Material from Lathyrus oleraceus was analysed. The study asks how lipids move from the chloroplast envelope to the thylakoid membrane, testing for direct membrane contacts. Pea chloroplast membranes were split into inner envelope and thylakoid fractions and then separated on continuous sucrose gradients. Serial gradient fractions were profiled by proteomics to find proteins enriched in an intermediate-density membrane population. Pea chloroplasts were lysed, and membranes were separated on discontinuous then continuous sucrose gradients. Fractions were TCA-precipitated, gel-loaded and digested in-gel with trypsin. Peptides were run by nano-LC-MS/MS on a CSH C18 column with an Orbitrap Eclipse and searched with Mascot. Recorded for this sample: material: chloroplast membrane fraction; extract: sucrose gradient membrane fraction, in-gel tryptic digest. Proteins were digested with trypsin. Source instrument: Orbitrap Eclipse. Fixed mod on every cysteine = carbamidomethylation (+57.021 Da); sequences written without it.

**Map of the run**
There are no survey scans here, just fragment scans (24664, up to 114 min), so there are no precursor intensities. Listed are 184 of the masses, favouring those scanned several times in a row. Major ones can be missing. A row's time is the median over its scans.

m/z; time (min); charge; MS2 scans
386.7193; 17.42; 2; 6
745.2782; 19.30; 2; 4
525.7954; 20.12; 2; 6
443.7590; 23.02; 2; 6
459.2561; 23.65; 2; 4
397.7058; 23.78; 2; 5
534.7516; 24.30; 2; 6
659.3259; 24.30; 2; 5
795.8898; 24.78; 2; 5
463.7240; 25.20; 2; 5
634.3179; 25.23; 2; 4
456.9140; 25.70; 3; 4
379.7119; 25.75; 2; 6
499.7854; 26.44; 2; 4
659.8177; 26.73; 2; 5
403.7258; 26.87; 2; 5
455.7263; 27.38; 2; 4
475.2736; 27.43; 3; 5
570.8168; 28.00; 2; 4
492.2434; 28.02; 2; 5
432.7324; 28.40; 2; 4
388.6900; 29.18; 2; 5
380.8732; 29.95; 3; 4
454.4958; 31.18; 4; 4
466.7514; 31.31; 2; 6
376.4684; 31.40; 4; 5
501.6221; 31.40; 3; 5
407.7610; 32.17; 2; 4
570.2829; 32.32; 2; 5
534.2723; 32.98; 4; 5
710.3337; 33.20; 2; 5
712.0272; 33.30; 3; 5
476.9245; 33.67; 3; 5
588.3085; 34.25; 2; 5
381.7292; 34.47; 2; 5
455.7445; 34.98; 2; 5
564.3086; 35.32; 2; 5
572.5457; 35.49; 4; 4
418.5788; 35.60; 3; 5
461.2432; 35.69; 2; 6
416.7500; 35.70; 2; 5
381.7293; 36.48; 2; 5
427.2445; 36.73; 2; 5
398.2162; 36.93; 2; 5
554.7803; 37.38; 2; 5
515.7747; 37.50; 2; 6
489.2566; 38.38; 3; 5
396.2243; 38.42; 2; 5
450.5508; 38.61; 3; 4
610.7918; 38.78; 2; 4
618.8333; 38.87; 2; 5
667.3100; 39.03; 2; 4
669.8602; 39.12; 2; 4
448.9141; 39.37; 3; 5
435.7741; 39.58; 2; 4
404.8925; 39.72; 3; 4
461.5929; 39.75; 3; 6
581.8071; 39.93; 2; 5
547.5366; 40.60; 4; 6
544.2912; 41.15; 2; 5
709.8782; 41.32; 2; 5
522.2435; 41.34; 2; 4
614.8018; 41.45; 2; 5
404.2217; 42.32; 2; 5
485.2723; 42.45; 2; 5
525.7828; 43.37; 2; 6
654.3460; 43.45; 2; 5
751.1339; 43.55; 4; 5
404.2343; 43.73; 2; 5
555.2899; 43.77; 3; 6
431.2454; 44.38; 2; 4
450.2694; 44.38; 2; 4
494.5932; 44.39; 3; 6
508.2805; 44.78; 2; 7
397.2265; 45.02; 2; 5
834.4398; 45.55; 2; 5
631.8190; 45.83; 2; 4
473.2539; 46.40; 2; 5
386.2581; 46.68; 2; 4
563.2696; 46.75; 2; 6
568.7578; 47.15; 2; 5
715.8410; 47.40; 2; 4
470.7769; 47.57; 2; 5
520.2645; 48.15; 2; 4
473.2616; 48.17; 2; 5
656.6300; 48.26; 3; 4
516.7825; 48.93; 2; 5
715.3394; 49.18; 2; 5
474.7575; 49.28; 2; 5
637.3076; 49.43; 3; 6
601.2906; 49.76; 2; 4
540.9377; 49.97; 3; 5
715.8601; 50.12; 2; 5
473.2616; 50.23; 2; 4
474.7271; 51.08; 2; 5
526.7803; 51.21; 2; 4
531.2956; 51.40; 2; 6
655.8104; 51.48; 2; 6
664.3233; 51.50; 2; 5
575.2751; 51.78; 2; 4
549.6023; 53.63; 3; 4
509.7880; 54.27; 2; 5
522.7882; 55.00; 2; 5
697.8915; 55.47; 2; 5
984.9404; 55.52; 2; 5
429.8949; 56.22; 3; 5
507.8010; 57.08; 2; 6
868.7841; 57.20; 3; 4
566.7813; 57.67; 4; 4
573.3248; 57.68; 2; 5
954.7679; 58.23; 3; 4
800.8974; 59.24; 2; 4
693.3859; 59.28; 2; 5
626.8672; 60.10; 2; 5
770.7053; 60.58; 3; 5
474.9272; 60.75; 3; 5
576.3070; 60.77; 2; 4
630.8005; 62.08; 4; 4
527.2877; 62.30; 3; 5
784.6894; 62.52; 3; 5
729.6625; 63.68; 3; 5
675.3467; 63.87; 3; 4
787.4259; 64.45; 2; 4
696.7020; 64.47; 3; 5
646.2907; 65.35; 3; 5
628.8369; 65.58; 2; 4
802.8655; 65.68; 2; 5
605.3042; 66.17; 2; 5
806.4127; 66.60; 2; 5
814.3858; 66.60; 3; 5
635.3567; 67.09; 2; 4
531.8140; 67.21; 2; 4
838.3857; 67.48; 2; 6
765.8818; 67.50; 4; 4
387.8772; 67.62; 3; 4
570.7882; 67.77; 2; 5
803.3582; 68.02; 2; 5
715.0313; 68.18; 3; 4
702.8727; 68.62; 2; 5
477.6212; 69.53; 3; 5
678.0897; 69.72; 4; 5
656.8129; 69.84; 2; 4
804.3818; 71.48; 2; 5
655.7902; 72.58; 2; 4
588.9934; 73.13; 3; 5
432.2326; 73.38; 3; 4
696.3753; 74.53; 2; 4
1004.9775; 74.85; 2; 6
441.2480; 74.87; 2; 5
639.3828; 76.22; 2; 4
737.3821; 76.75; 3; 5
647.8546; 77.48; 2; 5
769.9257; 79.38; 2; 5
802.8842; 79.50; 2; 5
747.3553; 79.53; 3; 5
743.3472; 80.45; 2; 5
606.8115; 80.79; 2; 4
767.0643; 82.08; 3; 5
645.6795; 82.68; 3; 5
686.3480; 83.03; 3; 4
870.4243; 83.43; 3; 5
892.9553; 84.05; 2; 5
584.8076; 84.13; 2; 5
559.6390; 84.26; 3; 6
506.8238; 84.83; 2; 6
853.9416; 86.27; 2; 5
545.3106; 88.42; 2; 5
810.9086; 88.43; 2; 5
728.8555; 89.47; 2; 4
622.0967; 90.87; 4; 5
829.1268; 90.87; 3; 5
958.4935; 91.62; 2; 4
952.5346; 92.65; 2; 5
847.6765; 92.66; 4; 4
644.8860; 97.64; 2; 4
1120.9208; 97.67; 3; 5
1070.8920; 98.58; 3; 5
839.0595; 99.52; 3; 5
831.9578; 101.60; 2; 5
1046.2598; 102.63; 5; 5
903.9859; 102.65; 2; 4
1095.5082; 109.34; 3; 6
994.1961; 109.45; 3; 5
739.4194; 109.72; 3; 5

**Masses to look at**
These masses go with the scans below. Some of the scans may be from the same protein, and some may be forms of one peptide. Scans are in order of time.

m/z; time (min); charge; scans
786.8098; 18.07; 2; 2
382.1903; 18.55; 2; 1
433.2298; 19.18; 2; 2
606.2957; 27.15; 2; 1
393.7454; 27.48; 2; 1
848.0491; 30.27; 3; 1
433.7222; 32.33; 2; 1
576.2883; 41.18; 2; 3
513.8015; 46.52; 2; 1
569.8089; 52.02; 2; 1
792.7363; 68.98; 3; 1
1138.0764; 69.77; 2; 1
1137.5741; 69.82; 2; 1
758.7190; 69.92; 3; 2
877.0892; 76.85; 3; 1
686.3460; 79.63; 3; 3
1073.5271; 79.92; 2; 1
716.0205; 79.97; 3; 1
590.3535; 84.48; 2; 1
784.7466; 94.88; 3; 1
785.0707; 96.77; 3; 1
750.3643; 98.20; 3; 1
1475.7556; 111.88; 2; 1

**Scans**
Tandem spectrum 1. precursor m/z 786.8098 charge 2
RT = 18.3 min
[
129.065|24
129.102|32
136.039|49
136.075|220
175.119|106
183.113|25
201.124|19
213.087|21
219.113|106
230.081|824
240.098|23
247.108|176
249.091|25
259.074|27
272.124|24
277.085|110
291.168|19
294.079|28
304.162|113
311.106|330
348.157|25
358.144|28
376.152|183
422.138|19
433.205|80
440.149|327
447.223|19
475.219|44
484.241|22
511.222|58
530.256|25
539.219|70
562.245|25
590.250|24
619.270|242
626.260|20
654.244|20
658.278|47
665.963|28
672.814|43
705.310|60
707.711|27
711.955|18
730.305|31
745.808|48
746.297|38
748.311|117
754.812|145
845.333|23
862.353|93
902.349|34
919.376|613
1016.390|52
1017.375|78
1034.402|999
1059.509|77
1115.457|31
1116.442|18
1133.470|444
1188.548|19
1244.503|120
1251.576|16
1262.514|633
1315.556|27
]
Candidates:
1) YM[Oxidation]EVDGNEGEEER: 0.99
From: Beta-glucosidase-like sfr2 (KIW84_040807, A0A9D4X830)
Labelled peaks:
ion	m/z
y1 +R	175.119
y2 +E	304.162
y3 +E	433.205
y4 +E	562.245
y5 +G	619.270
y6 +E	748.311
y7 +N	862.353
y8 +G	919.376
y9 +D	1034.402
y10 +V	1133.470
y11 +E	1262.514
b2 +YM[Oxidation]	311.106
b3 +E	440.149
b4 +V	539.219
b5 +D	654.244
y6-H2O	730.305
y7-NH3	845.333
y8-NH3	902.349
y9-H2O	1016.390
y9-NH3	1017.375
y10-H2O	1115.457
y10-NH3	1116.442
y11-H2O	1244.503
b2-CH4SO	247.108
b3-CH4SO	376.152
b3-H2O	422.138
b4-CH4SO	475.219
b5-CH4SO	590.250
a4	511.222
parent-CH4SO 2+	754.812
M[Oxidation]E-CO internal	249.091
M[Oxidation]E-H2O internal	259.074
VDG internal	272.124
M[Oxidation]E internal	277.085
imm. Y	136.075

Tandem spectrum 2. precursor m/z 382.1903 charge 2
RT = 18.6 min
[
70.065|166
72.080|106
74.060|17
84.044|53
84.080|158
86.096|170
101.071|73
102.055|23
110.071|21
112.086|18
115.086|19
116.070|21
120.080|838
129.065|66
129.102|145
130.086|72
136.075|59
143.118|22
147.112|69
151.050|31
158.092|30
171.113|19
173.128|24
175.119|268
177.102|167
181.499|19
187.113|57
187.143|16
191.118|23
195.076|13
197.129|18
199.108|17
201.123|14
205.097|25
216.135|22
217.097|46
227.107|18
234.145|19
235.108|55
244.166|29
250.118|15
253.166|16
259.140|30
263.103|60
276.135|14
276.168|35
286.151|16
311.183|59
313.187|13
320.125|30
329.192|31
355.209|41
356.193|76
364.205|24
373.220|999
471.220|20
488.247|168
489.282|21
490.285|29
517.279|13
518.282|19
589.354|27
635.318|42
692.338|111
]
Candidates:
1) AGFDPTR: 0.99
From: diaminopimelate decarboxylase (KIW84_024451, A0A9D5BCC6)
Labelled peaks:
ion	m/z
y1 +R	175.119
y2 +T	276.168
y3 +P	373.220
y4 +D	488.247
y5 +F	635.318
y6 +G	692.338
b2 +AG	129.065
b3 +F	276.135
y1-NH3	158.092
y2-NH3	259.140
y3-H2O	355.209
y3-NH3	356.193
y4-NH3	471.220
a2	101.071
PT-CO internal	171.113
GF-CO internal	177.102
PT internal	199.108
GF internal	205.097
FD-CO internal	235.108
FD internal	263.103
GFD internal	320.125
imm. P	70.065
imm. T	74.060
imm. R-NH3	112.086
imm. F	120.080

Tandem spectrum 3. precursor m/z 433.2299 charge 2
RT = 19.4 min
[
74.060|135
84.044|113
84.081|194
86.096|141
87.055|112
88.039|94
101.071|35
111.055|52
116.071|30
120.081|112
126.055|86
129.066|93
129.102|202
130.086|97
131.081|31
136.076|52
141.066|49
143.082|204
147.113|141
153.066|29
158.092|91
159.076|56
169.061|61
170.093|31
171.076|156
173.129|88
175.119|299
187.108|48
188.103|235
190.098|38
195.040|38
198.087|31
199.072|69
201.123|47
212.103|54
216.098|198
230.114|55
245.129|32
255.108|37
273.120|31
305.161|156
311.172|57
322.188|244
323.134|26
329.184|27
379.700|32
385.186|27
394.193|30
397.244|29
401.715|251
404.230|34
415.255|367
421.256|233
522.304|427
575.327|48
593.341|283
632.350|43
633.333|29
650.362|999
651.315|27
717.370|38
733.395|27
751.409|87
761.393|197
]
Candidates:
1) NTGATVFR: 0.99
From: Beta-glucosidase-like sfr2 (KIW84_040807, A0A9D4X830)
Labelled peaks:
ion	m/z
y1 +R	175.119
y2 +F	322.188
y3 +V	421.256
y4 +T	522.304
y5 +A	593.341
y6 +G	650.362
y7 +T	751.409
b2 +NT	216.098
b3 +G	273.120
y1-NH3	158.092
y2-NH3	305.161
y3-NH3	404.230
y5-H2O	575.327
y6-H2O	632.350
y6-NH3	633.333
y7-H2O	733.395
b2-H2O	198.087
b2-NH3	199.072
b3-H2O	255.108
a1	87.055
a2	188.103
GA-CO internal	101.071
GA internal	129.066
TG-CO internal	131.081
TG-H2O internal	141.066
TG internal	159.076
TV-CO internal	173.129
TV internal	201.123
TGA-H2O internal	212.103
TGA internal	230.114
GATV internal	329.184
imm. T	74.060
imm. F	120.081

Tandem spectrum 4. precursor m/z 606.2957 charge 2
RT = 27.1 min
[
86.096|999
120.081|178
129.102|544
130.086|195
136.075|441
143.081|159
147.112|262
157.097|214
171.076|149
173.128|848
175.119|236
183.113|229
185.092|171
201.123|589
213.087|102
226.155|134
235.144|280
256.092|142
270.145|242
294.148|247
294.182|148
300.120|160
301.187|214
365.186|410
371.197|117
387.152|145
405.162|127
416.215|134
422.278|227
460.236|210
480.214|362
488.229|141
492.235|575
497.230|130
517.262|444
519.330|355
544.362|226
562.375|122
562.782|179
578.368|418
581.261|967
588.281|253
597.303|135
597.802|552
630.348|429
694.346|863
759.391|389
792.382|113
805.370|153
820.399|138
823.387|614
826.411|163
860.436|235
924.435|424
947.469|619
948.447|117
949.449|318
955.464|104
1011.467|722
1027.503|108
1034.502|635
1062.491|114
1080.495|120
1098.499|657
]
Candidates:
1) ISSTEITDAM[Oxidation]K: 0.99
From: Stromal processing peptidase, chloroplastic (SPP, Q40983)
Labelled peaks:
ion	m/z
y1 +K	147.112
y2 +M[Oxidation]	294.148
y3 +A	365.186
y4 +D	480.214
y5 +T	581.261
y6 +I	694.346
y7 +E	823.387
y8 +T	924.435
y9 +S	1011.467
y10 +S	1098.499
b2 +IS	201.123
y1-H2O	129.102
y1-NH3	130.086
y3-CH4SO	301.187
y4-CH4SO	416.215
y5-CH4SO	517.262
y6-CH4SO	630.348
y7-CH4SO	759.391
y7-H2O	805.370
y8-CH4SO	860.436
y9-CH4SO	947.469
y9-H2O 2+	497.230
y10-CH4SO	1034.502
y10-H2O	1080.495
b2-H2O	183.113
b3-H2O	270.145
b4-H2O	371.197
a2	173.128
SSTE internal	405.162
imm. L/I	86.096

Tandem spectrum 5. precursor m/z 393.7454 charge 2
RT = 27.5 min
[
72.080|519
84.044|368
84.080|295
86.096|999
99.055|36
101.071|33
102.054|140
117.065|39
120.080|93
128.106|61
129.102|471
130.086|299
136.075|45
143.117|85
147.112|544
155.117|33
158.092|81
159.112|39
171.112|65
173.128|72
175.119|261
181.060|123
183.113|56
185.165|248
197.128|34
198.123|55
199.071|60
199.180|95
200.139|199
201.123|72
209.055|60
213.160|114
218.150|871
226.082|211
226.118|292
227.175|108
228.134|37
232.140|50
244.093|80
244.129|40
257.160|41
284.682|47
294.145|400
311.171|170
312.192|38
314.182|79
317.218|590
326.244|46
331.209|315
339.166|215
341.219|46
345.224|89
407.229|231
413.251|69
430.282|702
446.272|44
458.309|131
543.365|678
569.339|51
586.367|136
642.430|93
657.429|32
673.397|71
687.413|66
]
Candidates:
1) GSVIVGVR: 0.90
From: Stromal processing peptidase, chloroplastic (SPP, Q40983)
Labelled peaks:
ion	m/z
y1 +R	175.119
y3 +GV	331.209
y4 +V	430.282
y5 +I	543.365
y6 +V	642.430
b3 +GSV	244.129
y1-NH3	158.092
y2-NH3	257.160
y3-NH3	314.182
y4-NH3	413.251
b3-H2O	226.118
a2	117.065
imm. V	72.080
imm. L/I	86.096
Probable co-eluting peptide: VTQILGR, 2+, precursor 393.75. Ions: b2 201.123, y2 232.140, y3 345.224, y4 458.309, y5 586.367, y6 687.413

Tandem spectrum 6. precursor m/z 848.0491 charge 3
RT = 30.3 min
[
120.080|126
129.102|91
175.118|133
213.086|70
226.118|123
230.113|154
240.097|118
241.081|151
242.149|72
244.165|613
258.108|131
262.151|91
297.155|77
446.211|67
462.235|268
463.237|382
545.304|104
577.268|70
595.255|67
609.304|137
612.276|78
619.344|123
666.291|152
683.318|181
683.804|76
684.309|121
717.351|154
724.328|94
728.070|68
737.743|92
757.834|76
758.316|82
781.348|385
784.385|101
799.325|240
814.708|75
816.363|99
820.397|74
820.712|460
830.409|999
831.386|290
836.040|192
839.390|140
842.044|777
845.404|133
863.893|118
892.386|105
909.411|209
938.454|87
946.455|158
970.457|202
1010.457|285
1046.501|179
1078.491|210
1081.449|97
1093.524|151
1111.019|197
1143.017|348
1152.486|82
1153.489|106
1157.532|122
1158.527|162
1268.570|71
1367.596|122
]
Candidates:
1) QEESEGRPGQ[Deamidated]ASQFTQGDTM[Oxidation]VSR: 0.55
2) QEESEGRPGQASQ[Deamidated]FTQGDTM[Oxidation]VSR: 0.20
3) QEESEGRPGQASQFTQGDTM[Oxidation]VSR with an M+1 precursor: 0.15
From: Cell division protein FtsZ 2-1 (KIW84_031335, A0A9D4XV18)
Labelled peaks (first sequence):
ion	m/z
y1 +R	175.118
y2 +S	262.151
y5 +TM[Oxidation]V	609.304
y6 +D	724.328
y7 +G	781.348
y8 +Q	909.411
y9 +T	1010.457
y10 +F	1157.532
y16 2+	863.893
y18 2+ +GR	970.457
y20 2+ +SE	1078.491
y21 2+ +E	1143.017
b2 +QE	258.108
b7	816.363
y5-CH4SO	545.304
y7-CH4SO	717.351
y8-NH3	892.386
y8-H2O 2+	446.211
y9-CH4SO	946.455
y10-CH4SO	1093.524
y11-NH3	1268.570
y18-CH4SO 2+	938.454
y21-CH4SO 2+	1111.019
b2-H2O	240.097
b2-NH3	241.081
b7-NH3	799.325
b10-H2O	1081.449
b11-H2O	1152.486
b11-NH3	1153.489
b13-H2O	1367.596
b14-H2O 2+	757.834
b14-NH3 2+	758.316
a2	230.113
parent-H2O 3+	842.044
imm. F	120.080
y10 iso1	1158.527

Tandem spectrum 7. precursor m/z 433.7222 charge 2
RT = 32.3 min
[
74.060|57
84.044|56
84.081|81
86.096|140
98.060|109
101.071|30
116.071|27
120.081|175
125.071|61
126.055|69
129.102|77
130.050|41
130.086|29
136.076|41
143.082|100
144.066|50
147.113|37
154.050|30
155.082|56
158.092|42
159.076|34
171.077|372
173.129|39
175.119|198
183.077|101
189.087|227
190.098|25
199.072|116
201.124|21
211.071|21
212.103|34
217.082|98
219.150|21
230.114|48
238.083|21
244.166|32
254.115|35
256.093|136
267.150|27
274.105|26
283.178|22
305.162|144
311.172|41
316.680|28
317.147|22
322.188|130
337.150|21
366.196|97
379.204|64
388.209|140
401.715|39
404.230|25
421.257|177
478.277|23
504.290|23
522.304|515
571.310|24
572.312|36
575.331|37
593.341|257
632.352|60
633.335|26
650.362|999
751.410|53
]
Compared with scan 3, the neutral mass is about 0.98 Da heavier. Recurring here: scan 3's y1, y2, y3, y4, y5, y6 and y7. Moved by the same mass: scan 3's b2 to 217.082, b3 to 274.105.
Candidates:
1) N[Deamidated]TGATVFR: 0.99
From: Beta-glucosidase-like sfr2 (KIW84_040807, A0A9D4X830)
Labelled peaks:
ion	m/z
y1 +R	175.119
y2 +F	322.188
y3 +V	421.257
y4 +T	522.304
y5 +A	593.341
y6 +G	650.362
y7 +T	751.410
b2 +N[Deamidated]T	217.082
b3 +G	274.105
y1-NH3	158.092
y2-NH3	305.162
y3-NH3	404.230
y4-H2O	504.290
y5-H2O	575.331
y6-H2O	632.352
y6-NH3	633.335
y6-H2O 2+	316.680
b2-H2O	199.072
b3-H2O	256.093
a2	189.087
TG internal	159.076
TV-CO internal	173.129
TV internal	201.124
TGA-H2O internal	212.103
TGA internal	230.114
imm. T	74.060
imm. F	120.081

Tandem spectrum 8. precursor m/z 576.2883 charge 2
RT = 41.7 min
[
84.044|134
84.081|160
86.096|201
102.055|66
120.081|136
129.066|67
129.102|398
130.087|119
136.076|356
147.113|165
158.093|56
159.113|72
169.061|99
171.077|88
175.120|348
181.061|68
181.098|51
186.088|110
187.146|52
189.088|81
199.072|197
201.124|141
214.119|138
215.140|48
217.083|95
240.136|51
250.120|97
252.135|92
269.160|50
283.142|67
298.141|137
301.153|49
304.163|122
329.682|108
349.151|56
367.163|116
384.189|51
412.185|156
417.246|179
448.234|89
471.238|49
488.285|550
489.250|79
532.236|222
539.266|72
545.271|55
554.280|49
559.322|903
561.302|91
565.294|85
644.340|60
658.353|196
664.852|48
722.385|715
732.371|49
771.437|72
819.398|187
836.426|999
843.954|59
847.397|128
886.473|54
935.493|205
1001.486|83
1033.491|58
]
Candidates:
1) ESVNYAALER: 0.99
From: Beta-glucosidase-like sfr2 (KIW84_040807, A0A9D4X830)
Labelled peaks:
ion	m/z
y1 +R	175.120
y2 +E	304.163
y3 +L	417.246
y4 +A	488.285
y5 +A	559.322
y6 +Y	722.385
y7 +N	836.426
y8 +V	935.493
b2 +ES	217.083
y1-NH3	158.093
y7-NH3	819.398
b2-H2O	199.072
b3-H2O	298.141
b4-H2O	412.185
a1	102.055
a2	189.088
VN internal	214.119
SVN-H2O internal	283.142
SVN internal	301.153
NYA internal	349.151
imm. E-H2O	84.044
imm. L/I	86.096
imm. Y	136.076

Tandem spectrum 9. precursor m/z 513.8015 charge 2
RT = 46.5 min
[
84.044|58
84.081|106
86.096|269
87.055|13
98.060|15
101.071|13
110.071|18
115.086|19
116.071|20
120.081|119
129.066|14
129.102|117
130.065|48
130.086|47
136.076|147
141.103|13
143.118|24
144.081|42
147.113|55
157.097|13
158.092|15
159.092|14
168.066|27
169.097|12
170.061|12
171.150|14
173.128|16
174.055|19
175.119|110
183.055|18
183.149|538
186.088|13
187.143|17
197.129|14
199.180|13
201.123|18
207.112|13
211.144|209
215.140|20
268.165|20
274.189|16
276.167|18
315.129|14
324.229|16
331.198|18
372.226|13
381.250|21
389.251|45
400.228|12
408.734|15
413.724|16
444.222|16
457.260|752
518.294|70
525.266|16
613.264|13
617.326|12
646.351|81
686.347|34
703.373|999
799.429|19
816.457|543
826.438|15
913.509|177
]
Candidates:
1) LPIGQELTR: 0.99
From: Cell division protein FtsZ 2-1 (KIW84_031335, A0A9D4XV18)
Labelled peaks:
ion	m/z
y1 +R	175.119
y2 +T	276.167
y3 +L	389.251
y4 +E	518.294
y5 +Q	646.351
y6 +G	703.373
y7 +I	816.457
y7 2+	408.734
y8 +P	913.509
y8 2+	457.260
b2 +LP	211.144
b3 +I	324.229
b4 +G	381.250
y1-NH3	158.092
y3-NH3	372.226
y6-NH3	686.347
y7-NH3	799.429
a2	183.149
GQ internal	186.088
LT-CO internal	187.143
LT-H2O internal	197.129
LT internal	215.140
PIG internal	268.165
GQE internal	315.129
PIGQE internal	525.266
imm. E-H2O	84.044
imm. L/I	86.096
imm. Q	101.071

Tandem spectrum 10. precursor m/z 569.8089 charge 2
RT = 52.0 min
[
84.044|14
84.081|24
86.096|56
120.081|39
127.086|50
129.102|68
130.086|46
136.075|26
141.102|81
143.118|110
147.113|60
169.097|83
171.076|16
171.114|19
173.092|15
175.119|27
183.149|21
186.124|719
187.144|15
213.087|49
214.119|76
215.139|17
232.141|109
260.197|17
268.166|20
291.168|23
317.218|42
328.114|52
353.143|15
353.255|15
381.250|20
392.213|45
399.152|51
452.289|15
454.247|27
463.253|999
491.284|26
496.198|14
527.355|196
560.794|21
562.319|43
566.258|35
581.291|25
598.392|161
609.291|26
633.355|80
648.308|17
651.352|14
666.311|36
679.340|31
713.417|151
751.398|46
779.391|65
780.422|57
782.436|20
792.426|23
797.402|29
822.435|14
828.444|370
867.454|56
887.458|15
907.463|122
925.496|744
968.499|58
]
Candidates:
1) GITSFAAVTSGK: 0.90
From: Dolichyl-diphosphooligosaccharide--protein glycosyltransferase subunit 2 (KIW84_032010, A0A9D5B1D2)
Labelled peaks:
ion	m/z
y1 +K	147.113
y3 +SG	291.168
y4 +T	392.213
y5 +V	491.284
y6 +A	562.319
y7 +A	633.355
y8 +F	780.422
y9 +S	867.454
y10 +T	968.499
b2 +GI	171.114
y1-H2O	129.102
y1-NH3	130.086
y2-H2O	186.124
a2	143.118
imm. K-NH3	84.081
imm. L/I	86.096
imm. F	120.081

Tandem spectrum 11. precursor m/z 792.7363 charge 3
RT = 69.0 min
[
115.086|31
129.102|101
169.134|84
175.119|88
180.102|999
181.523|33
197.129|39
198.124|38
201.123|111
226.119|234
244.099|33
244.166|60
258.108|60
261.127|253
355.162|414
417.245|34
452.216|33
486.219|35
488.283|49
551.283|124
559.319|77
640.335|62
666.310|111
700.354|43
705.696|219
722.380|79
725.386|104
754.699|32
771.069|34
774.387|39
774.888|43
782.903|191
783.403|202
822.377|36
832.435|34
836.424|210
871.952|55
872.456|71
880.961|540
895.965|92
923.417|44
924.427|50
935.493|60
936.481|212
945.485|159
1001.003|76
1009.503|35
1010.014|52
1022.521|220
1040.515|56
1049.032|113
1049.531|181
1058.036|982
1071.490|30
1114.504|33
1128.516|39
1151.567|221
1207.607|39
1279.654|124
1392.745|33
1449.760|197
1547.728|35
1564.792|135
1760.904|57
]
Candidates:
1) IM[Oxidation]PQEPVN[Deamidated]GLKESVNYAALER with an M+1 precursor: 0.90
From: Beta-glucosidase-like sfr2 (KIW84_040807, A0A9D4X830)
Labelled peaks:
ion	m/z
y1 +R	175.119
y3 +LE	417.245
y4 +A	488.283
y5 +A	559.319
y6 +Y	722.380
y7 +N	836.424
y8 +V	935.493
y9 +S	1022.521
y10 +E	1151.567
y11 +K	1279.654
y11 2+	640.335
y12 +L	1392.745
y13 +G	1449.760
y13 2+	725.386
y14 +N[Deamidated]	1564.792
y14 2+	782.903
y15 2+ +V	832.435
y16 +P	1760.904
y16 2+	880.961
y17 2+ +E	945.485
y18 2+ +Q	1009.503
y19 2+ +P	1058.036
y19 3+	705.696
b2 +IM[Oxidation]	261.127
y14-NH3 2+	774.387
y16-H2O 2+	871.952
y16-NH3 2+	872.456
y17-H2O 2+	936.481
y18-NH3 2+	1001.003
y19-H2O 2+	1049.032
y19-NH3 2+	1049.531
b2-CH4SO	197.129
b5-CH4SO	551.283
b11-NH3	1207.607
parent-CH4SO 3+	771.069
PQ-CO internal	198.124
PQ internal	226.119
QE internal	258.108
PQE internal	355.162
PQEP internal	452.216
PQEPVN[Deamidated] internal	666.310
y14-NH3 2+ iso1	774.888
y14 2+ iso1	783.403
y18 2+ iso1	1010.014

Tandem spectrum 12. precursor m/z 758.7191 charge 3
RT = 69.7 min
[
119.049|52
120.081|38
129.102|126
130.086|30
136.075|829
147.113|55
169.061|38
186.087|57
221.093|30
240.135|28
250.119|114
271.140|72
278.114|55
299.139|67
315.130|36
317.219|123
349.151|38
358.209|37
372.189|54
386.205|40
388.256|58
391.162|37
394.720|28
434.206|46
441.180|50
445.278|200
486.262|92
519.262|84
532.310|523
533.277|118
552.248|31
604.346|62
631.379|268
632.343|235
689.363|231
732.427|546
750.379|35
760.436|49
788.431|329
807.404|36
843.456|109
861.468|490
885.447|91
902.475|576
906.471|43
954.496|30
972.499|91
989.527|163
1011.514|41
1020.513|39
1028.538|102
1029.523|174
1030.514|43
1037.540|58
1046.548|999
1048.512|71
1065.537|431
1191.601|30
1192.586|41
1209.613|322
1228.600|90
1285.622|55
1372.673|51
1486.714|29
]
Candidates:
1) KQDFIGVNYYGQETVSGAGLK: 0.99
From: Beta-glucosidase-like sfr2 (KIW84_040807, A0A9D4X830)
Labelled peaks:
ion	m/z
y1 +K	147.113
y3 +GL	317.219
y4 +A	388.256
y5 +G	445.278
y6 +S	532.310
y7 +V	631.379
y8 +T	732.427
y9 +E	861.468
y10 +Q	989.527
y11 +G	1046.548
y12 +Y	1209.613
y13 +Y	1372.673
y14 +N	1486.714
b3 +KQD	372.189
b4 +F	519.262
b5 +I	632.343
b6 +G	689.363
b7 +V	788.431
b7 2+	394.720
b8 +N	902.475
b9 +Y	1065.537
b9 2+	533.277
b10 +Y	1228.600
b11 +G	1285.622
y1-H2O	129.102
y1-NH3	130.086
y9-H2O	843.456
y10-NH3	972.499
y10-H2O 2+	486.262
y11-H2O	1028.538
y11-NH3	1029.523
y12-H2O	1191.601
y12-NH3	1192.586
b2-NH3	240.135
b2-H2O 2+	120.081
b7-NH3 2+	386.205
b8-NH3	885.447
b9-NH3	1048.512
a5	604.346
a7	760.436
a9	1037.540
GQ internal	186.087
YG internal	221.093
NY-CO internal	250.119
GVN internal	271.140
NY internal	278.114
GQE internal	315.130
YGQ internal	349.151
QDF internal	391.162
GVNY internal	434.206
NYY internal	441.180
imm. Y	136.075

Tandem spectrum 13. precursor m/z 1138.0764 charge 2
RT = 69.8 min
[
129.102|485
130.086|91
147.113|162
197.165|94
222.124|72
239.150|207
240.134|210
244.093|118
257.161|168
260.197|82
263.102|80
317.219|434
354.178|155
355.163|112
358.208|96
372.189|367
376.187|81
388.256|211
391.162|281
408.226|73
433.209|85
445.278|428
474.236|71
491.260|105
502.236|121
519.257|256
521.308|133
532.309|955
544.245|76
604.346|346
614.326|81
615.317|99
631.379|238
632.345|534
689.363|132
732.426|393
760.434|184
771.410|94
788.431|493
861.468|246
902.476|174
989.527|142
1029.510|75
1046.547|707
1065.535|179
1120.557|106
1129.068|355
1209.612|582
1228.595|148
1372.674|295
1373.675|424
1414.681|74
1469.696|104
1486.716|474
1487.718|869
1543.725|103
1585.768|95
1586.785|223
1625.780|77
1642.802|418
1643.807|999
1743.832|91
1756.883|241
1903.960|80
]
Candidates:
1) KQDFIGVNYYGQETVSGAGLK with an M+1 precursor: 0.99
From: Beta-glucosidase-like sfr2 (KIW84_040807, A0A9D4X830)
Labelled peaks:
ion	m/z
y1 +K	147.113
y2 +L	260.197
y3 +G	317.219
y4 +A	388.256
y5 +G	445.278
y6 +S	532.309
y7 +V	631.379
y8 +T	732.426
y9 +E	861.468
y10 +Q	989.527
y11 +G	1046.547
y12 +Y	1209.612
y13 +Y	1372.674
y14 +N	1486.716
y16 +GV	1642.802
b2 +KQ	257.161
b3 +D	372.189
b4 +F	519.257
b5 +I	632.345
b6 +G	689.363
b7 +V	788.431
b8 +N	902.476
b9 +Y	1065.535
b10 +Y	1228.595
y1-H2O	129.102
y1-NH3	130.086
y14-NH3	1469.696
b2-H2O	239.150
b2-NH3	240.134
b3-H2O	354.178
b3-NH3	355.163
b5-H2O	614.326
b5-NH3	615.317
b7-NH3	771.410
a4	491.260
a5	604.346
a7	760.434
parent-NH3 2+	1129.068
QD internal	244.093
DF internal	263.102
DFI internal	376.187
QDF internal	391.162
DFIG internal	433.209
y13 iso1	1373.675
y14 iso1	1487.718
y16 iso1	1643.807

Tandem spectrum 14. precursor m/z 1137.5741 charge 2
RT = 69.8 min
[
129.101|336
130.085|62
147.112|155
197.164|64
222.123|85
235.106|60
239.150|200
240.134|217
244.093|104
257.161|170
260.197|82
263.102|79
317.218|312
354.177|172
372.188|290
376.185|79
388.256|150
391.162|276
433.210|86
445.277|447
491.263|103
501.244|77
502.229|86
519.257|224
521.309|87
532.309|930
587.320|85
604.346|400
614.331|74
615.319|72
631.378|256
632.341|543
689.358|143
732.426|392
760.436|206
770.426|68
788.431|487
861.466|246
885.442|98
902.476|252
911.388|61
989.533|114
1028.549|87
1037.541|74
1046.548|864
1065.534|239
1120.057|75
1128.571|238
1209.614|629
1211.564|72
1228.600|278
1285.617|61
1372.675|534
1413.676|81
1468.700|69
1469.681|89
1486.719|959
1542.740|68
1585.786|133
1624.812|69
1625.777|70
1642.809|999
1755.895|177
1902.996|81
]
The same neutral mass as scan 12, at another charge and at about the same time. Recurring here: that scan's y7, y8, y9, y10, y11, y12, y13 and y14.
Candidates:
1) KQDFIGVNYYGQETVSGAGLK: 0.99
From: Beta-glucosidase-like sfr2 (KIW84_040807, A0A9D4X830)
Labelled peaks:
ion	m/z
y1 +K	147.112
y2 +L	260.197
y3 +G	317.218
y4 +A	388.256
y5 +G	445.277
y6 +S	532.309
y7 +V	631.378
y8 +T	732.426
y9 +E	861.466
y10 +Q	989.533
y11 +G	1046.548
y12 +Y	1209.614
y13 +Y	1372.675
y14 +N	1486.719
y15 +V	1585.786
y16 +G	1642.809
y17 +I	1755.895
b2 +KQ	257.161
b3 +D	372.188
b4 +F	519.257
b5 +I	632.341
b6 +G	689.358
b7 +V	788.431
b8 +N	902.476
b9 +Y	1065.534
b10 +Y	1228.600
b11 +G	1285.617
b12 +Q	1413.676
y1-H2O	129.101
y1-NH3	130.085
y14-H2O	1468.700
y14-NH3	1469.681
b2-H2O	239.150
b2-NH3	240.134
b3-H2O	354.177
b4-H2O	501.244
b4-NH3	502.229
b5-H2O	614.331
b5-NH3	615.319
b7-H2O	770.426
b8-NH3	885.442
b10-NH3	1211.564
a4	491.263
a5	604.346
a7	760.436
a9	1037.541
parent-H2O 2+	1128.571
DF-CO internal	235.106
QD internal	244.093
DF internal	263.102
DFI internal	376.185
QDF internal	391.162
DFIG internal	433.210

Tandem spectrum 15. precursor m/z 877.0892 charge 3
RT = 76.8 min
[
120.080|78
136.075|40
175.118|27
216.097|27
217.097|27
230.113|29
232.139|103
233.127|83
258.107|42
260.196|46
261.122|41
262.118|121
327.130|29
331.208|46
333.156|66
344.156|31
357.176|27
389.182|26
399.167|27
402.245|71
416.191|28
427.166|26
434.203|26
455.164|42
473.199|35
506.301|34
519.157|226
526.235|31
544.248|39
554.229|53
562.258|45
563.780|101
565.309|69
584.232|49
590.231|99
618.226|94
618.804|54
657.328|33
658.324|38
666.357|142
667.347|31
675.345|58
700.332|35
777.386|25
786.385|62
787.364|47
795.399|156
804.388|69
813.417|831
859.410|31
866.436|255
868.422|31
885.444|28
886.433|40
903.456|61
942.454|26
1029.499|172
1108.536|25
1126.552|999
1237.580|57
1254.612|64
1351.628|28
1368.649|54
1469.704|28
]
Candidates:
1) FNATQLEVQETNQPYAETYAVGR: 0.99
From: Large ribosomal subunit protein uL22c (rpl22, P23408)
Labelled peaks:
ion	m/z
y1 +R	175.118
y2 +G	232.139
y3 +V	331.208
y4 +A	402.245
y5 +Y	565.309
y6 +T	666.357
y7 +E	795.399
y8 +A	866.436
y9 +Y	1029.499
y10 +P	1126.552
y10 2+	563.780
y11 +Q	1254.612
y12 +N	1368.649
y13 +T	1469.704
b2 +FN	262.118
b3 +A	333.156
b4 +T	434.203
b5 +Q	562.258
b6 +L	675.345
b7 +E	804.388
b8 +V	903.456
y7-H2O	777.386
y10-H2O	1108.536
y11-NH3	1237.580
y11-H2O 2+	618.804
y12-NH3	1351.628
b4-H2O	416.191
b5-H2O	544.248
b6-NH3	658.324
b7-NH3	787.364
b8-H2O	885.444
b8-NH3	886.433
TN internal	216.097
TQ internal	230.113
PY-CO internal	233.127
QE internal	258.107
PY internal	261.122
TNQ internal	344.156
EVQ internal	357.176
QPY internal	389.182
QETN internal	473.199
imm. F	120.080
imm. Y	136.075

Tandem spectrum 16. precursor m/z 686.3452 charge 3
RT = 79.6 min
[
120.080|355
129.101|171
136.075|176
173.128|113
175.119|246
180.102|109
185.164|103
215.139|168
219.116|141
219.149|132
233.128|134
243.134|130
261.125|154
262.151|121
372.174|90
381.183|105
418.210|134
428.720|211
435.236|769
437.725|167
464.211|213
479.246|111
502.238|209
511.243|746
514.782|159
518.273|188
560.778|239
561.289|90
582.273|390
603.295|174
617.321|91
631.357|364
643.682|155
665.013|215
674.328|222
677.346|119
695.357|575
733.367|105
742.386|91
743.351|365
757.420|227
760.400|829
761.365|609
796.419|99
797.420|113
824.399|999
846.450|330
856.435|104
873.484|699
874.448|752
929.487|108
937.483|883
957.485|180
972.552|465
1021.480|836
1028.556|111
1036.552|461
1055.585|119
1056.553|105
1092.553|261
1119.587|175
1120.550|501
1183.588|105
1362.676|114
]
Candidates:
1) GRPYEASLM[Oxidation]VLELM[Oxidation]PYR: 0.99
From: Large ribosomal subunit protein uL22c (rpl22, P23408)
Labelled peaks:
ion	m/z
y1 +R	175.119
y3 +PY	435.236
y4 +M[Oxidation]	582.273
y5 +L	695.357
y6 +E	824.399
y7 +L	937.483
y8 +V	1036.552
y9 +M[Oxidation]	1183.588
b5	603.295
b6 +A	674.328
b7 +S	761.365
b7 2+	381.183
b8 +L	874.448
b8 2+	437.725
b9 +M[Oxidation]	1021.480
b9 2+	511.243
b10 +V	1120.550
b10 2+	560.778
b11 2+ +L	617.321
b12 +E	1362.676
y3-NH3	418.210
y4-CH4SO	518.273
y5-CH4SO	631.357
y6-CH4SO	760.400
y7-CH4SO	873.484
y8-CH4SO	972.552
y9-CH4SO	1119.587
b7-H2O	743.351
b7-H2O 2+	372.174
b8-H2O	856.435
b8-H2O 2+	428.720
b9-CH4SO	957.485
b9-H2O 2+	502.238
b10-CH4SO	1056.553
a7	733.367
a8	846.450
a10	1092.553
parent-CH4SO 3+	665.013
LE-CO internal	215.139
PY-CO internal	233.128
LE internal	243.134
PY internal	261.125
imm. Y	136.075

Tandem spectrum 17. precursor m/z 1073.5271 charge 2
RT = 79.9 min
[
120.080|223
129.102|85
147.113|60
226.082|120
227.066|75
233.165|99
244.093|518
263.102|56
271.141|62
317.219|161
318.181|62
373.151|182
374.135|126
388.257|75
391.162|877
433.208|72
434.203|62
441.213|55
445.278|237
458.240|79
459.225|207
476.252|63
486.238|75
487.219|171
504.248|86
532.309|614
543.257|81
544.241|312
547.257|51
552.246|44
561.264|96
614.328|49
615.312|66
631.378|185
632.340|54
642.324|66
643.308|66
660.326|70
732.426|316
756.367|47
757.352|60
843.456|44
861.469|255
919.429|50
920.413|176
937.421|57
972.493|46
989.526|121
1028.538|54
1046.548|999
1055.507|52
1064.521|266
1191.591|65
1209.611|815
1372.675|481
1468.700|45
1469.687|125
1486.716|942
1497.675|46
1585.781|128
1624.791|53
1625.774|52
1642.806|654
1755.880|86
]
Relative to scan 14, the neutral mass is about 128.09 Da lighter. Shared peaks include that scan's y10, y11, y12, y13, y14, y15, y16 and y17. Moved by the same mass: that scan's b3 to 244.093 (b2 here), b4 to 391.162 (b3 here), b5 to 504.248 (b4 here), b6 to 561.264 (b5 here).
Candidates:
1) QDFIGVNYYGQETVSGAGLK: 0.99
From: Beta-glucosidase-like sfr2 (KIW84_040807, A0A9D4X830)
Labelled peaks:
ion	m/z
y1 +K	147.113
y3 +GL	317.219
y4 +A	388.257
y5 +G	445.278
y6 +S	532.309
y7 +V	631.378
y8 +T	732.426
y9 +E	861.469
y10 +Q	989.526
y11 +G	1046.548
y12 +Y	1209.611
y13 +Y	1372.675
y14 +N	1486.716
y15 +V	1585.781
y16 +G	1642.806
y17 +I	1755.880
b2 +QD	244.093
b3 +F	391.162
b4 +I	504.248
b5 +G	561.264
y1-H2O	129.102
y9-H2O	843.456
y10-NH3	972.493
y11-H2O	1028.538
y12-H2O	1191.591
y14-H2O	1468.700
y14-NH3	1469.687
y16-H2O	1624.791
y16-NH3	1625.774
b2-H2O	226.082
b2-NH3	227.066
b3-H2O	373.151
b3-NH3	374.135
b4-H2O	486.238
b4-NH3	487.219
b5-H2O	543.257
b5-NH3	544.241
b6-H2O	642.324
b6-NH3	643.308
b7-H2O	756.367
b7-NH3	757.352
b8-H2O	919.429
b8-NH3	920.413
b13-H2O	1497.675
a4	476.252
parent-H2O 2+	1064.521
DF internal	263.102
GVN internal	271.141
FIG internal	318.181
DFIG internal	433.208
GVNY internal	434.203
imm. F	120.080

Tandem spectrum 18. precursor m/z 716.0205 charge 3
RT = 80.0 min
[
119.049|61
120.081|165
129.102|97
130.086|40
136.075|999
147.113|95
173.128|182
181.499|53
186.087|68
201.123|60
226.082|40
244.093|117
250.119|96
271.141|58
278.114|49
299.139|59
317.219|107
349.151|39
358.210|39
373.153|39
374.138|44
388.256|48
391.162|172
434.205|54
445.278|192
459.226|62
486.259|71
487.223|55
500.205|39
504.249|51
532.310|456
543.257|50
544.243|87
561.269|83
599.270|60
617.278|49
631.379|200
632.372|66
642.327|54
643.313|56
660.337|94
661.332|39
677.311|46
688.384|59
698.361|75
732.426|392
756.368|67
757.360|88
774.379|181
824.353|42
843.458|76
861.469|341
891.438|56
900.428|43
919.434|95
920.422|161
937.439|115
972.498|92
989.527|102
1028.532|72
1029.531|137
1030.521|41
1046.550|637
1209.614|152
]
Same neutral mass as scan 17, at another charge and at about the same time. Recurring here: that scan's y5, y6, y7, y8, y9, y10, y11 and y12.
Candidates:
1) QDFIGVNYYGQETVSGAGLK: 0.99
From: Beta-glucosidase-like sfr2 (KIW84_040807, A0A9D4X830)
Labelled peaks:
ion	m/z
y1 +K	147.113
y3 +GL	317.219
y4 +A	388.256
y5 +G	445.278
y6 +S	532.310
y7 +V	631.379
y8 +T	732.426
y9 +E	861.469
y10 +Q	989.527
y11 +G	1046.550
y12 +Y	1209.614
b2 +QD	244.093
b3 +F	391.162
b4 +I	504.249
b5 +G	561.269
b6 +V	660.337
b7 +N	774.379
b8 +Y	937.439
y1-H2O	129.102
y1-NH3	130.086
y9-H2O	843.458
y10-NH3	972.498
y10-H2O 2+	486.259
y11-H2O	1028.532
y11-NH3	1029.531
b2-H2O	226.082
b3-H2O	373.153
b3-NH3	374.138
b4-NH3	487.223
b5-H2O	543.257
b5-NH3	544.243
b6-H2O	642.327
b6-NH3	643.313
b7-H2O	756.368
b7-NH3	757.360
b8-H2O	919.434
b8-NH3	920.422
TV-CO internal	173.128
GQ internal	186.087
TV internal	201.123
NY-CO internal	250.119
GVN internal	271.141
NY internal	278.114
YGQ internal	349.151
GVNY internal	434.205
imm. F	120.081
imm. Y	136.075

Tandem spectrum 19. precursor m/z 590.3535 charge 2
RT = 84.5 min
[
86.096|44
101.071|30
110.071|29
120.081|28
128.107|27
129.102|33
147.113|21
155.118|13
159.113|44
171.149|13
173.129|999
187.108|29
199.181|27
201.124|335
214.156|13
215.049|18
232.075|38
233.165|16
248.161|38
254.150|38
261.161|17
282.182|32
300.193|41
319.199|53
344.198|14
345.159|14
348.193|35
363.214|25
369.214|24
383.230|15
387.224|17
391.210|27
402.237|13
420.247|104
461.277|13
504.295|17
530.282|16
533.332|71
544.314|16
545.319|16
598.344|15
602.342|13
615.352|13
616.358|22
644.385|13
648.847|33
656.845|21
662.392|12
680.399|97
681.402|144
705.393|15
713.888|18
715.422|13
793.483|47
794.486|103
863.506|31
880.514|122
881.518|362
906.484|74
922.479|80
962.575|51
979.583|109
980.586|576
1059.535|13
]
Candidates:
1) TVVSLFLTATK: 0.99
From: Beta-glucosidase-like sfr2 (KIW84_040807, A0A9D4X830)
Labelled peaks:
ion	m/z
y1 +K	147.113
y2 +T	248.161
y3 +A	319.199
y4 +T	420.247
y5 +L	533.332
y6 +F	680.399
y7 +L	793.483
y8 +S	880.514
y9 +V	979.583
b2 +TV	201.124
b3 +V	300.193
b4 +S	387.224
y1-H2O	129.102
y4-H2O	402.237
y6-H2O	662.392
b3-H2O	282.182
b4-H2O	369.214
a2	173.129
VS-CO internal	159.113
VS internal	187.108
LF-CO internal	233.165
LF internal	261.161
SLF internal	348.193
SLFL internal	461.277
imm. L/I	86.096
imm. F	120.081

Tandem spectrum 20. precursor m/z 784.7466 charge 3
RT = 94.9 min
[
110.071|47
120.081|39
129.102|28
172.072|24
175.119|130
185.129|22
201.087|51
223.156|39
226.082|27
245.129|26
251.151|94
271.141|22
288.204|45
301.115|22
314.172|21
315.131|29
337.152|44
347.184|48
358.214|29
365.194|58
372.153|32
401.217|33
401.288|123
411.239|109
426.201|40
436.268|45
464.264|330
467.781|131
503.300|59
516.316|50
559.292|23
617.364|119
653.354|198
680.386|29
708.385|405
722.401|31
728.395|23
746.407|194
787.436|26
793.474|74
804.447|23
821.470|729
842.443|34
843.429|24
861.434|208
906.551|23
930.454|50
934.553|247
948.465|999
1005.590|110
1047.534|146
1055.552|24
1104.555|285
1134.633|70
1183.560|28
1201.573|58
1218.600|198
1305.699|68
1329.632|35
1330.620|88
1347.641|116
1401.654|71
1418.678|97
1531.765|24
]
Candidates:
1) HLNVPFIIAENGVSDETDLIR: 0.99
From: Beta-glucosidase-like sfr2 (KIW84_040807, A0A9D4X830)
Labelled peaks:
ion	m/z
y1 +R	175.119
y2 +I	288.204
y3 +L	401.288
y4 +D	516.316
y5 +T	617.364
y6 +E	746.407
y7 +D	861.434
y8 +S	948.465
y9 +V	1047.534
y10 +G	1104.555
y11 +N	1218.600
y12 +E	1347.641
y13 +A	1418.678
y14 +I	1531.765
b2 +HL	251.151
b3 +N	365.194
b4 +V	464.264
b6 +PF	708.385
b7 +I	821.470
b7 2+	411.239
b8 +I	934.553
b8 2+	467.781
b9 +A	1005.590
b9 2+	503.300
b10 +E	1134.633
b12 +NG	1305.699
b12 2+	653.354
y6-H2O	728.395
y7-H2O	843.429
y8-H2O	930.454
y11-NH3	1201.573
y12-H2O	1329.632
y12-NH3	1330.620
y13-NH3	1401.654
b3-H2O	347.184
b7-NH3	804.447
a2	223.156
a4	436.268
a6	680.386
a7	793.474
NG internal	172.072
IA internal	185.129
AE internal	201.087
PF internal	245.129
NGV internal	271.141
ENG internal	301.115
IAE internal	314.172
AEN internal	315.131
PFI internal	358.214
AENG internal	372.153
imm. H	110.071
imm. F	120.081

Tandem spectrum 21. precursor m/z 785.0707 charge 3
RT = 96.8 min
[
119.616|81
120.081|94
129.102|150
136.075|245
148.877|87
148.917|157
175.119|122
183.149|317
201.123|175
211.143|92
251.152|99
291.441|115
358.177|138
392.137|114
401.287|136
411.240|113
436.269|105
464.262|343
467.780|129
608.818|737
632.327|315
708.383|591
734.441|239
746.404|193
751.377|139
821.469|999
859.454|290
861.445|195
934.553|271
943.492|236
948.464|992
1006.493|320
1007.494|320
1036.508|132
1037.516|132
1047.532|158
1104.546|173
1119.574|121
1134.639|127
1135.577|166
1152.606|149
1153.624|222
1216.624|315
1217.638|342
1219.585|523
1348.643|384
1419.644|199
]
Relative to scan 20, the neutral mass is about 0.97 Da heavier. Recurring here: scan 20's b8 2+, b10, y1, y3, y6, y8, y9 and y10. Shifted by that mass: that scan's y11 to 1219.585, y13 to 1419.644.
Candidates:
1) HLNVPFIIAEN[Deamidated]GVSDETDLIR: 0.99
From: Beta-glucosidase-like sfr2 (KIW84_040807, A0A9D4X830)
Labelled peaks:
ion	m/z
y1 +R	175.119
y3 +LI	401.287
y6 +ETD	746.404
y8 +SD	948.464
y9 +V	1047.532
y10 +G	1104.546
y11 +N[Deamidated]	1219.585
y13 +AE	1419.644
b2 +HL	251.152
b4 +NV	464.262
b6 +PF	708.383
b7 +I	821.469
b7 2+	411.240
b8 +I	934.553
b8 2+	467.780
b10 +AE	1134.639
a4	436.269
imm. F	120.081

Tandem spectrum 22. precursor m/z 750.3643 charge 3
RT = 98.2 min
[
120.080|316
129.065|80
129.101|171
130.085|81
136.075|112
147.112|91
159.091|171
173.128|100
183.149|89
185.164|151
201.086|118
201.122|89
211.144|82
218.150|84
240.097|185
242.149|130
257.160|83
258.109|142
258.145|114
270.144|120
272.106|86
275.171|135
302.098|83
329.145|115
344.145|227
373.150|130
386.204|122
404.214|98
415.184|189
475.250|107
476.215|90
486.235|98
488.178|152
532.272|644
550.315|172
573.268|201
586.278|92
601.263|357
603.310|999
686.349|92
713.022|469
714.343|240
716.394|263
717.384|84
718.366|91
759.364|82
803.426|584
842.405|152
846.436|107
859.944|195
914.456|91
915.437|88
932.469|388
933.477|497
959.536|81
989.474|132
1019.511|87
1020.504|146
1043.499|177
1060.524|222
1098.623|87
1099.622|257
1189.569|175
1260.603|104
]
Candidates:
1) LDDAWIQFAEQESIAGAEQK: 0.99
From: Beta-glucosidase-like sfr2 (KIW84_040807, A0A9D4X830)
Labelled peaks:
ion	m/z
y1 +K	147.112
y2 +Q	275.171
y3 +E	404.214
y4 +A	475.250
y5 +G	532.272
y6 +A	603.310
y7 +I	716.394
y8 +S	803.426
y9 +E	932.469
y12 +AEQ	1260.603
b3 +LDD	344.145
b4 +A	415.184
b5 +W	601.263
b6 +I	714.343
b7 +Q	842.405
b8 +F	989.474
y1-H2O	129.101
y1-NH3	130.085
y2-H2O	257.160
y2-NH3	258.145
y3-H2O	386.204
y6-NH3	586.278
y9-H2O	914.456
y9-NH3	915.437
y14-H2O 2+	759.364
a2	201.122
a5	573.268
a6	686.349
AG internal	129.065
AE internal	201.086
EQ-H2O internal	240.097
IQ internal	242.149
EQ internal	258.109
DDA internal	302.098
AEQ internal	329.145
DAW internal	373.150
QFAE internal	476.215
DAWI internal	486.235
DDAW internal	488.178
imm. F	120.080
imm. W	159.091

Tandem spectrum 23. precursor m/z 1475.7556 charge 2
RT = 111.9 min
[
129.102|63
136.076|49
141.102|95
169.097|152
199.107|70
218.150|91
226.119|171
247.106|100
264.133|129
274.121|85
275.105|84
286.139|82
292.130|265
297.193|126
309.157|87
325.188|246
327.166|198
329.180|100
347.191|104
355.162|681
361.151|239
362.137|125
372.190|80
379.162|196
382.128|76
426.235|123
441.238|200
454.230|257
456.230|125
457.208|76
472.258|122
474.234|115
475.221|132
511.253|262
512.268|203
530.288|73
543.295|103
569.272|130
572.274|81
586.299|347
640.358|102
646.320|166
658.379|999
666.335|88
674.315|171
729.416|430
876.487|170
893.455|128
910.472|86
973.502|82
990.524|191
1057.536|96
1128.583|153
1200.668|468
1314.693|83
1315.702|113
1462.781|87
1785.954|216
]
Candidates:
1) QYSLPAGEVGYPGGIFNPLNFAPTLEAK: 0.90
From: Chlorophyll a-b binding protein P4, chloroplastic (lhcA-P4, Q9SQL2)
Labelled peaks:
ion	m/z
y2 +AK	218.150
y3 +E	347.191
y6 +PTL	658.379
y7 +A	729.416
y8 +F	876.487
y9 +N	990.524
y11 +PL	1200.668
y12 +N	1314.693
y17	1785.954
b2 +QY	292.130
b3 +S	379.162
y1-H2O	129.102
y3-H2O	329.180
y9-NH3	973.502
b2-H2O	274.121
b2-NH3	275.105
b3-H2O	361.151
b3-NH3	362.137
b4-H2O	474.234
b4-NH3	475.221
b5-NH3	572.274
a2	264.133
PA-CO internal	141.102
PA internal	169.097
PT internal	199.107
PAG internal	226.119
GEV internal	286.139
NPL internal	325.188
PAGE internal	355.162
PTLE internal	441.238
PAGEV internal	454.230
IFNP internal	472.258
PAGEVG internal	511.253
PLNFA internal	543.295
PGGIFN internal	586.299
imm. Y	136.076
y12 iso1	1315.702

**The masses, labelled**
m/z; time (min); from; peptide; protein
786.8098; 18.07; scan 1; YM[Oxidation]EVDGNEGEEER; Beta-glucosidase-like sfr2 (A0A9D4X830)
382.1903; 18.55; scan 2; AGFDPTR; diaminopimelate decarboxylase (A0A9D5BCC6)
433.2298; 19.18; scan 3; NTGATVFR; Beta-glucosidase-like sfr2 (A0A9D4X830)
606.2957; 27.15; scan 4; ISSTEITDAM[Oxidation]K; SPP
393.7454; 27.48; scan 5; GSVIVGVR; SPP
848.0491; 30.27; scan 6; QEESEGRPGQ[Deamidated]ASQFTQGDTM[Oxidation]VSR (uncertain); Cell division protein FtsZ 2-1 (A0A9D4XV18)
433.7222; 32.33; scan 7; N[Deamidated]TGATVFR; Beta-glucosidase-like sfr2 (A0A9D4X830)
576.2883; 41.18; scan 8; ESVNYAALER; Beta-glucosidase-like sfr2 (A0A9D4X830)
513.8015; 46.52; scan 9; LPIGQELTR; Cell division protein FtsZ 2-1 (A0A9D4XV18)
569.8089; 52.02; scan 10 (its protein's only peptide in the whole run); GITSFAAVTSGK; Dolichyl-diphosphooligosaccharide--protein glycosyltransferase subunit 2 (A0A9D5B1D2) (rests on one peptide)
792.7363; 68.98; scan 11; IM[Oxidation]PQEPVN[Deamidated]GLKESVNYAALER with an M+1 precursor; Beta-glucosidase-like sfr2 (A0A9D4X830)
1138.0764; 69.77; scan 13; KQDFIGVNYYGQETVSGAGLK with an M+1 precursor; Beta-glucosidase-like sfr2 (A0A9D4X830)
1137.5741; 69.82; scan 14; KQDFIGVNYYGQETVSGAGLK; Beta-glucosidase-like sfr2 (A0A9D4X830)
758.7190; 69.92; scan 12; KQDFIGVNYYGQETVSGAGLK; Beta-glucosidase-like sfr2 (A0A9D4X830)
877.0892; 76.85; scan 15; FNATQLEVQETNQPYAETYAVGR; rpl22
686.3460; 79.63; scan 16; GRPYEASLM[Oxidation]VLELM[Oxidation]PYR; rpl22
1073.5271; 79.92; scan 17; QDFIGVNYYGQETVSGAGLK; Beta-glucosidase-like sfr2 (A0A9D4X830)
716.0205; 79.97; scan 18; QDFIGVNYYGQETVSGAGLK; Beta-glucosidase-like sfr2 (A0A9D4X830)
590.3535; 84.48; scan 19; TVVSLFLTATK; Beta-glucosidase-like sfr2 (A0A9D4X830)
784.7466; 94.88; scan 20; HLNVPFIIAENGVSDETDLIR; Beta-glucosidase-like sfr2 (A0A9D4X830)
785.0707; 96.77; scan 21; HLNVPFIIAEN[Deamidated]GVSDETDLIR; Beta-glucosidase-like sfr2 (A0A9D4X830)
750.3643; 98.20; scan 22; LDDAWIQFAEQESIAGAEQK; Beta-glucosidase-like sfr2 (A0A9D4X830)
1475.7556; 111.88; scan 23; QYSLPAGEVGYPGGIFNPLNFAPTLEAK; lhcA-P4

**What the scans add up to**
- Scans 1, 3, 7, 8, 11, 12, 13, 14, 17, 18, 19, 20, 21 and 22: 9 peptides of Beta-glucosidase-like sfr2 (KIW84_040807, A0A9D4X830). These scans cover residues 2-12, 78-97, 143-155, 187-194, 202-222, 389-409 and 441-461 of its 630 residues.
- Scans 4 and 5: 2 peptides of Stromal processing peptidase, chloroplastic (SPP, Q40983). These scans cover residues 692-702 and 799-806 of its 1257 residues.
- Scans 6 and 9: 2 peptides of Cell division protein FtsZ 2-1 (KIW84_031335, A0A9D4XV18). These scans cover residues 230-238 and 489-511 of its 539 residues.
- Scans 15 and 16: 2 peptides of Large ribosomal subunit protein uL22c (rpl22, P23408). These scans cover residues 69-91 and 109-125 of its 204 residues.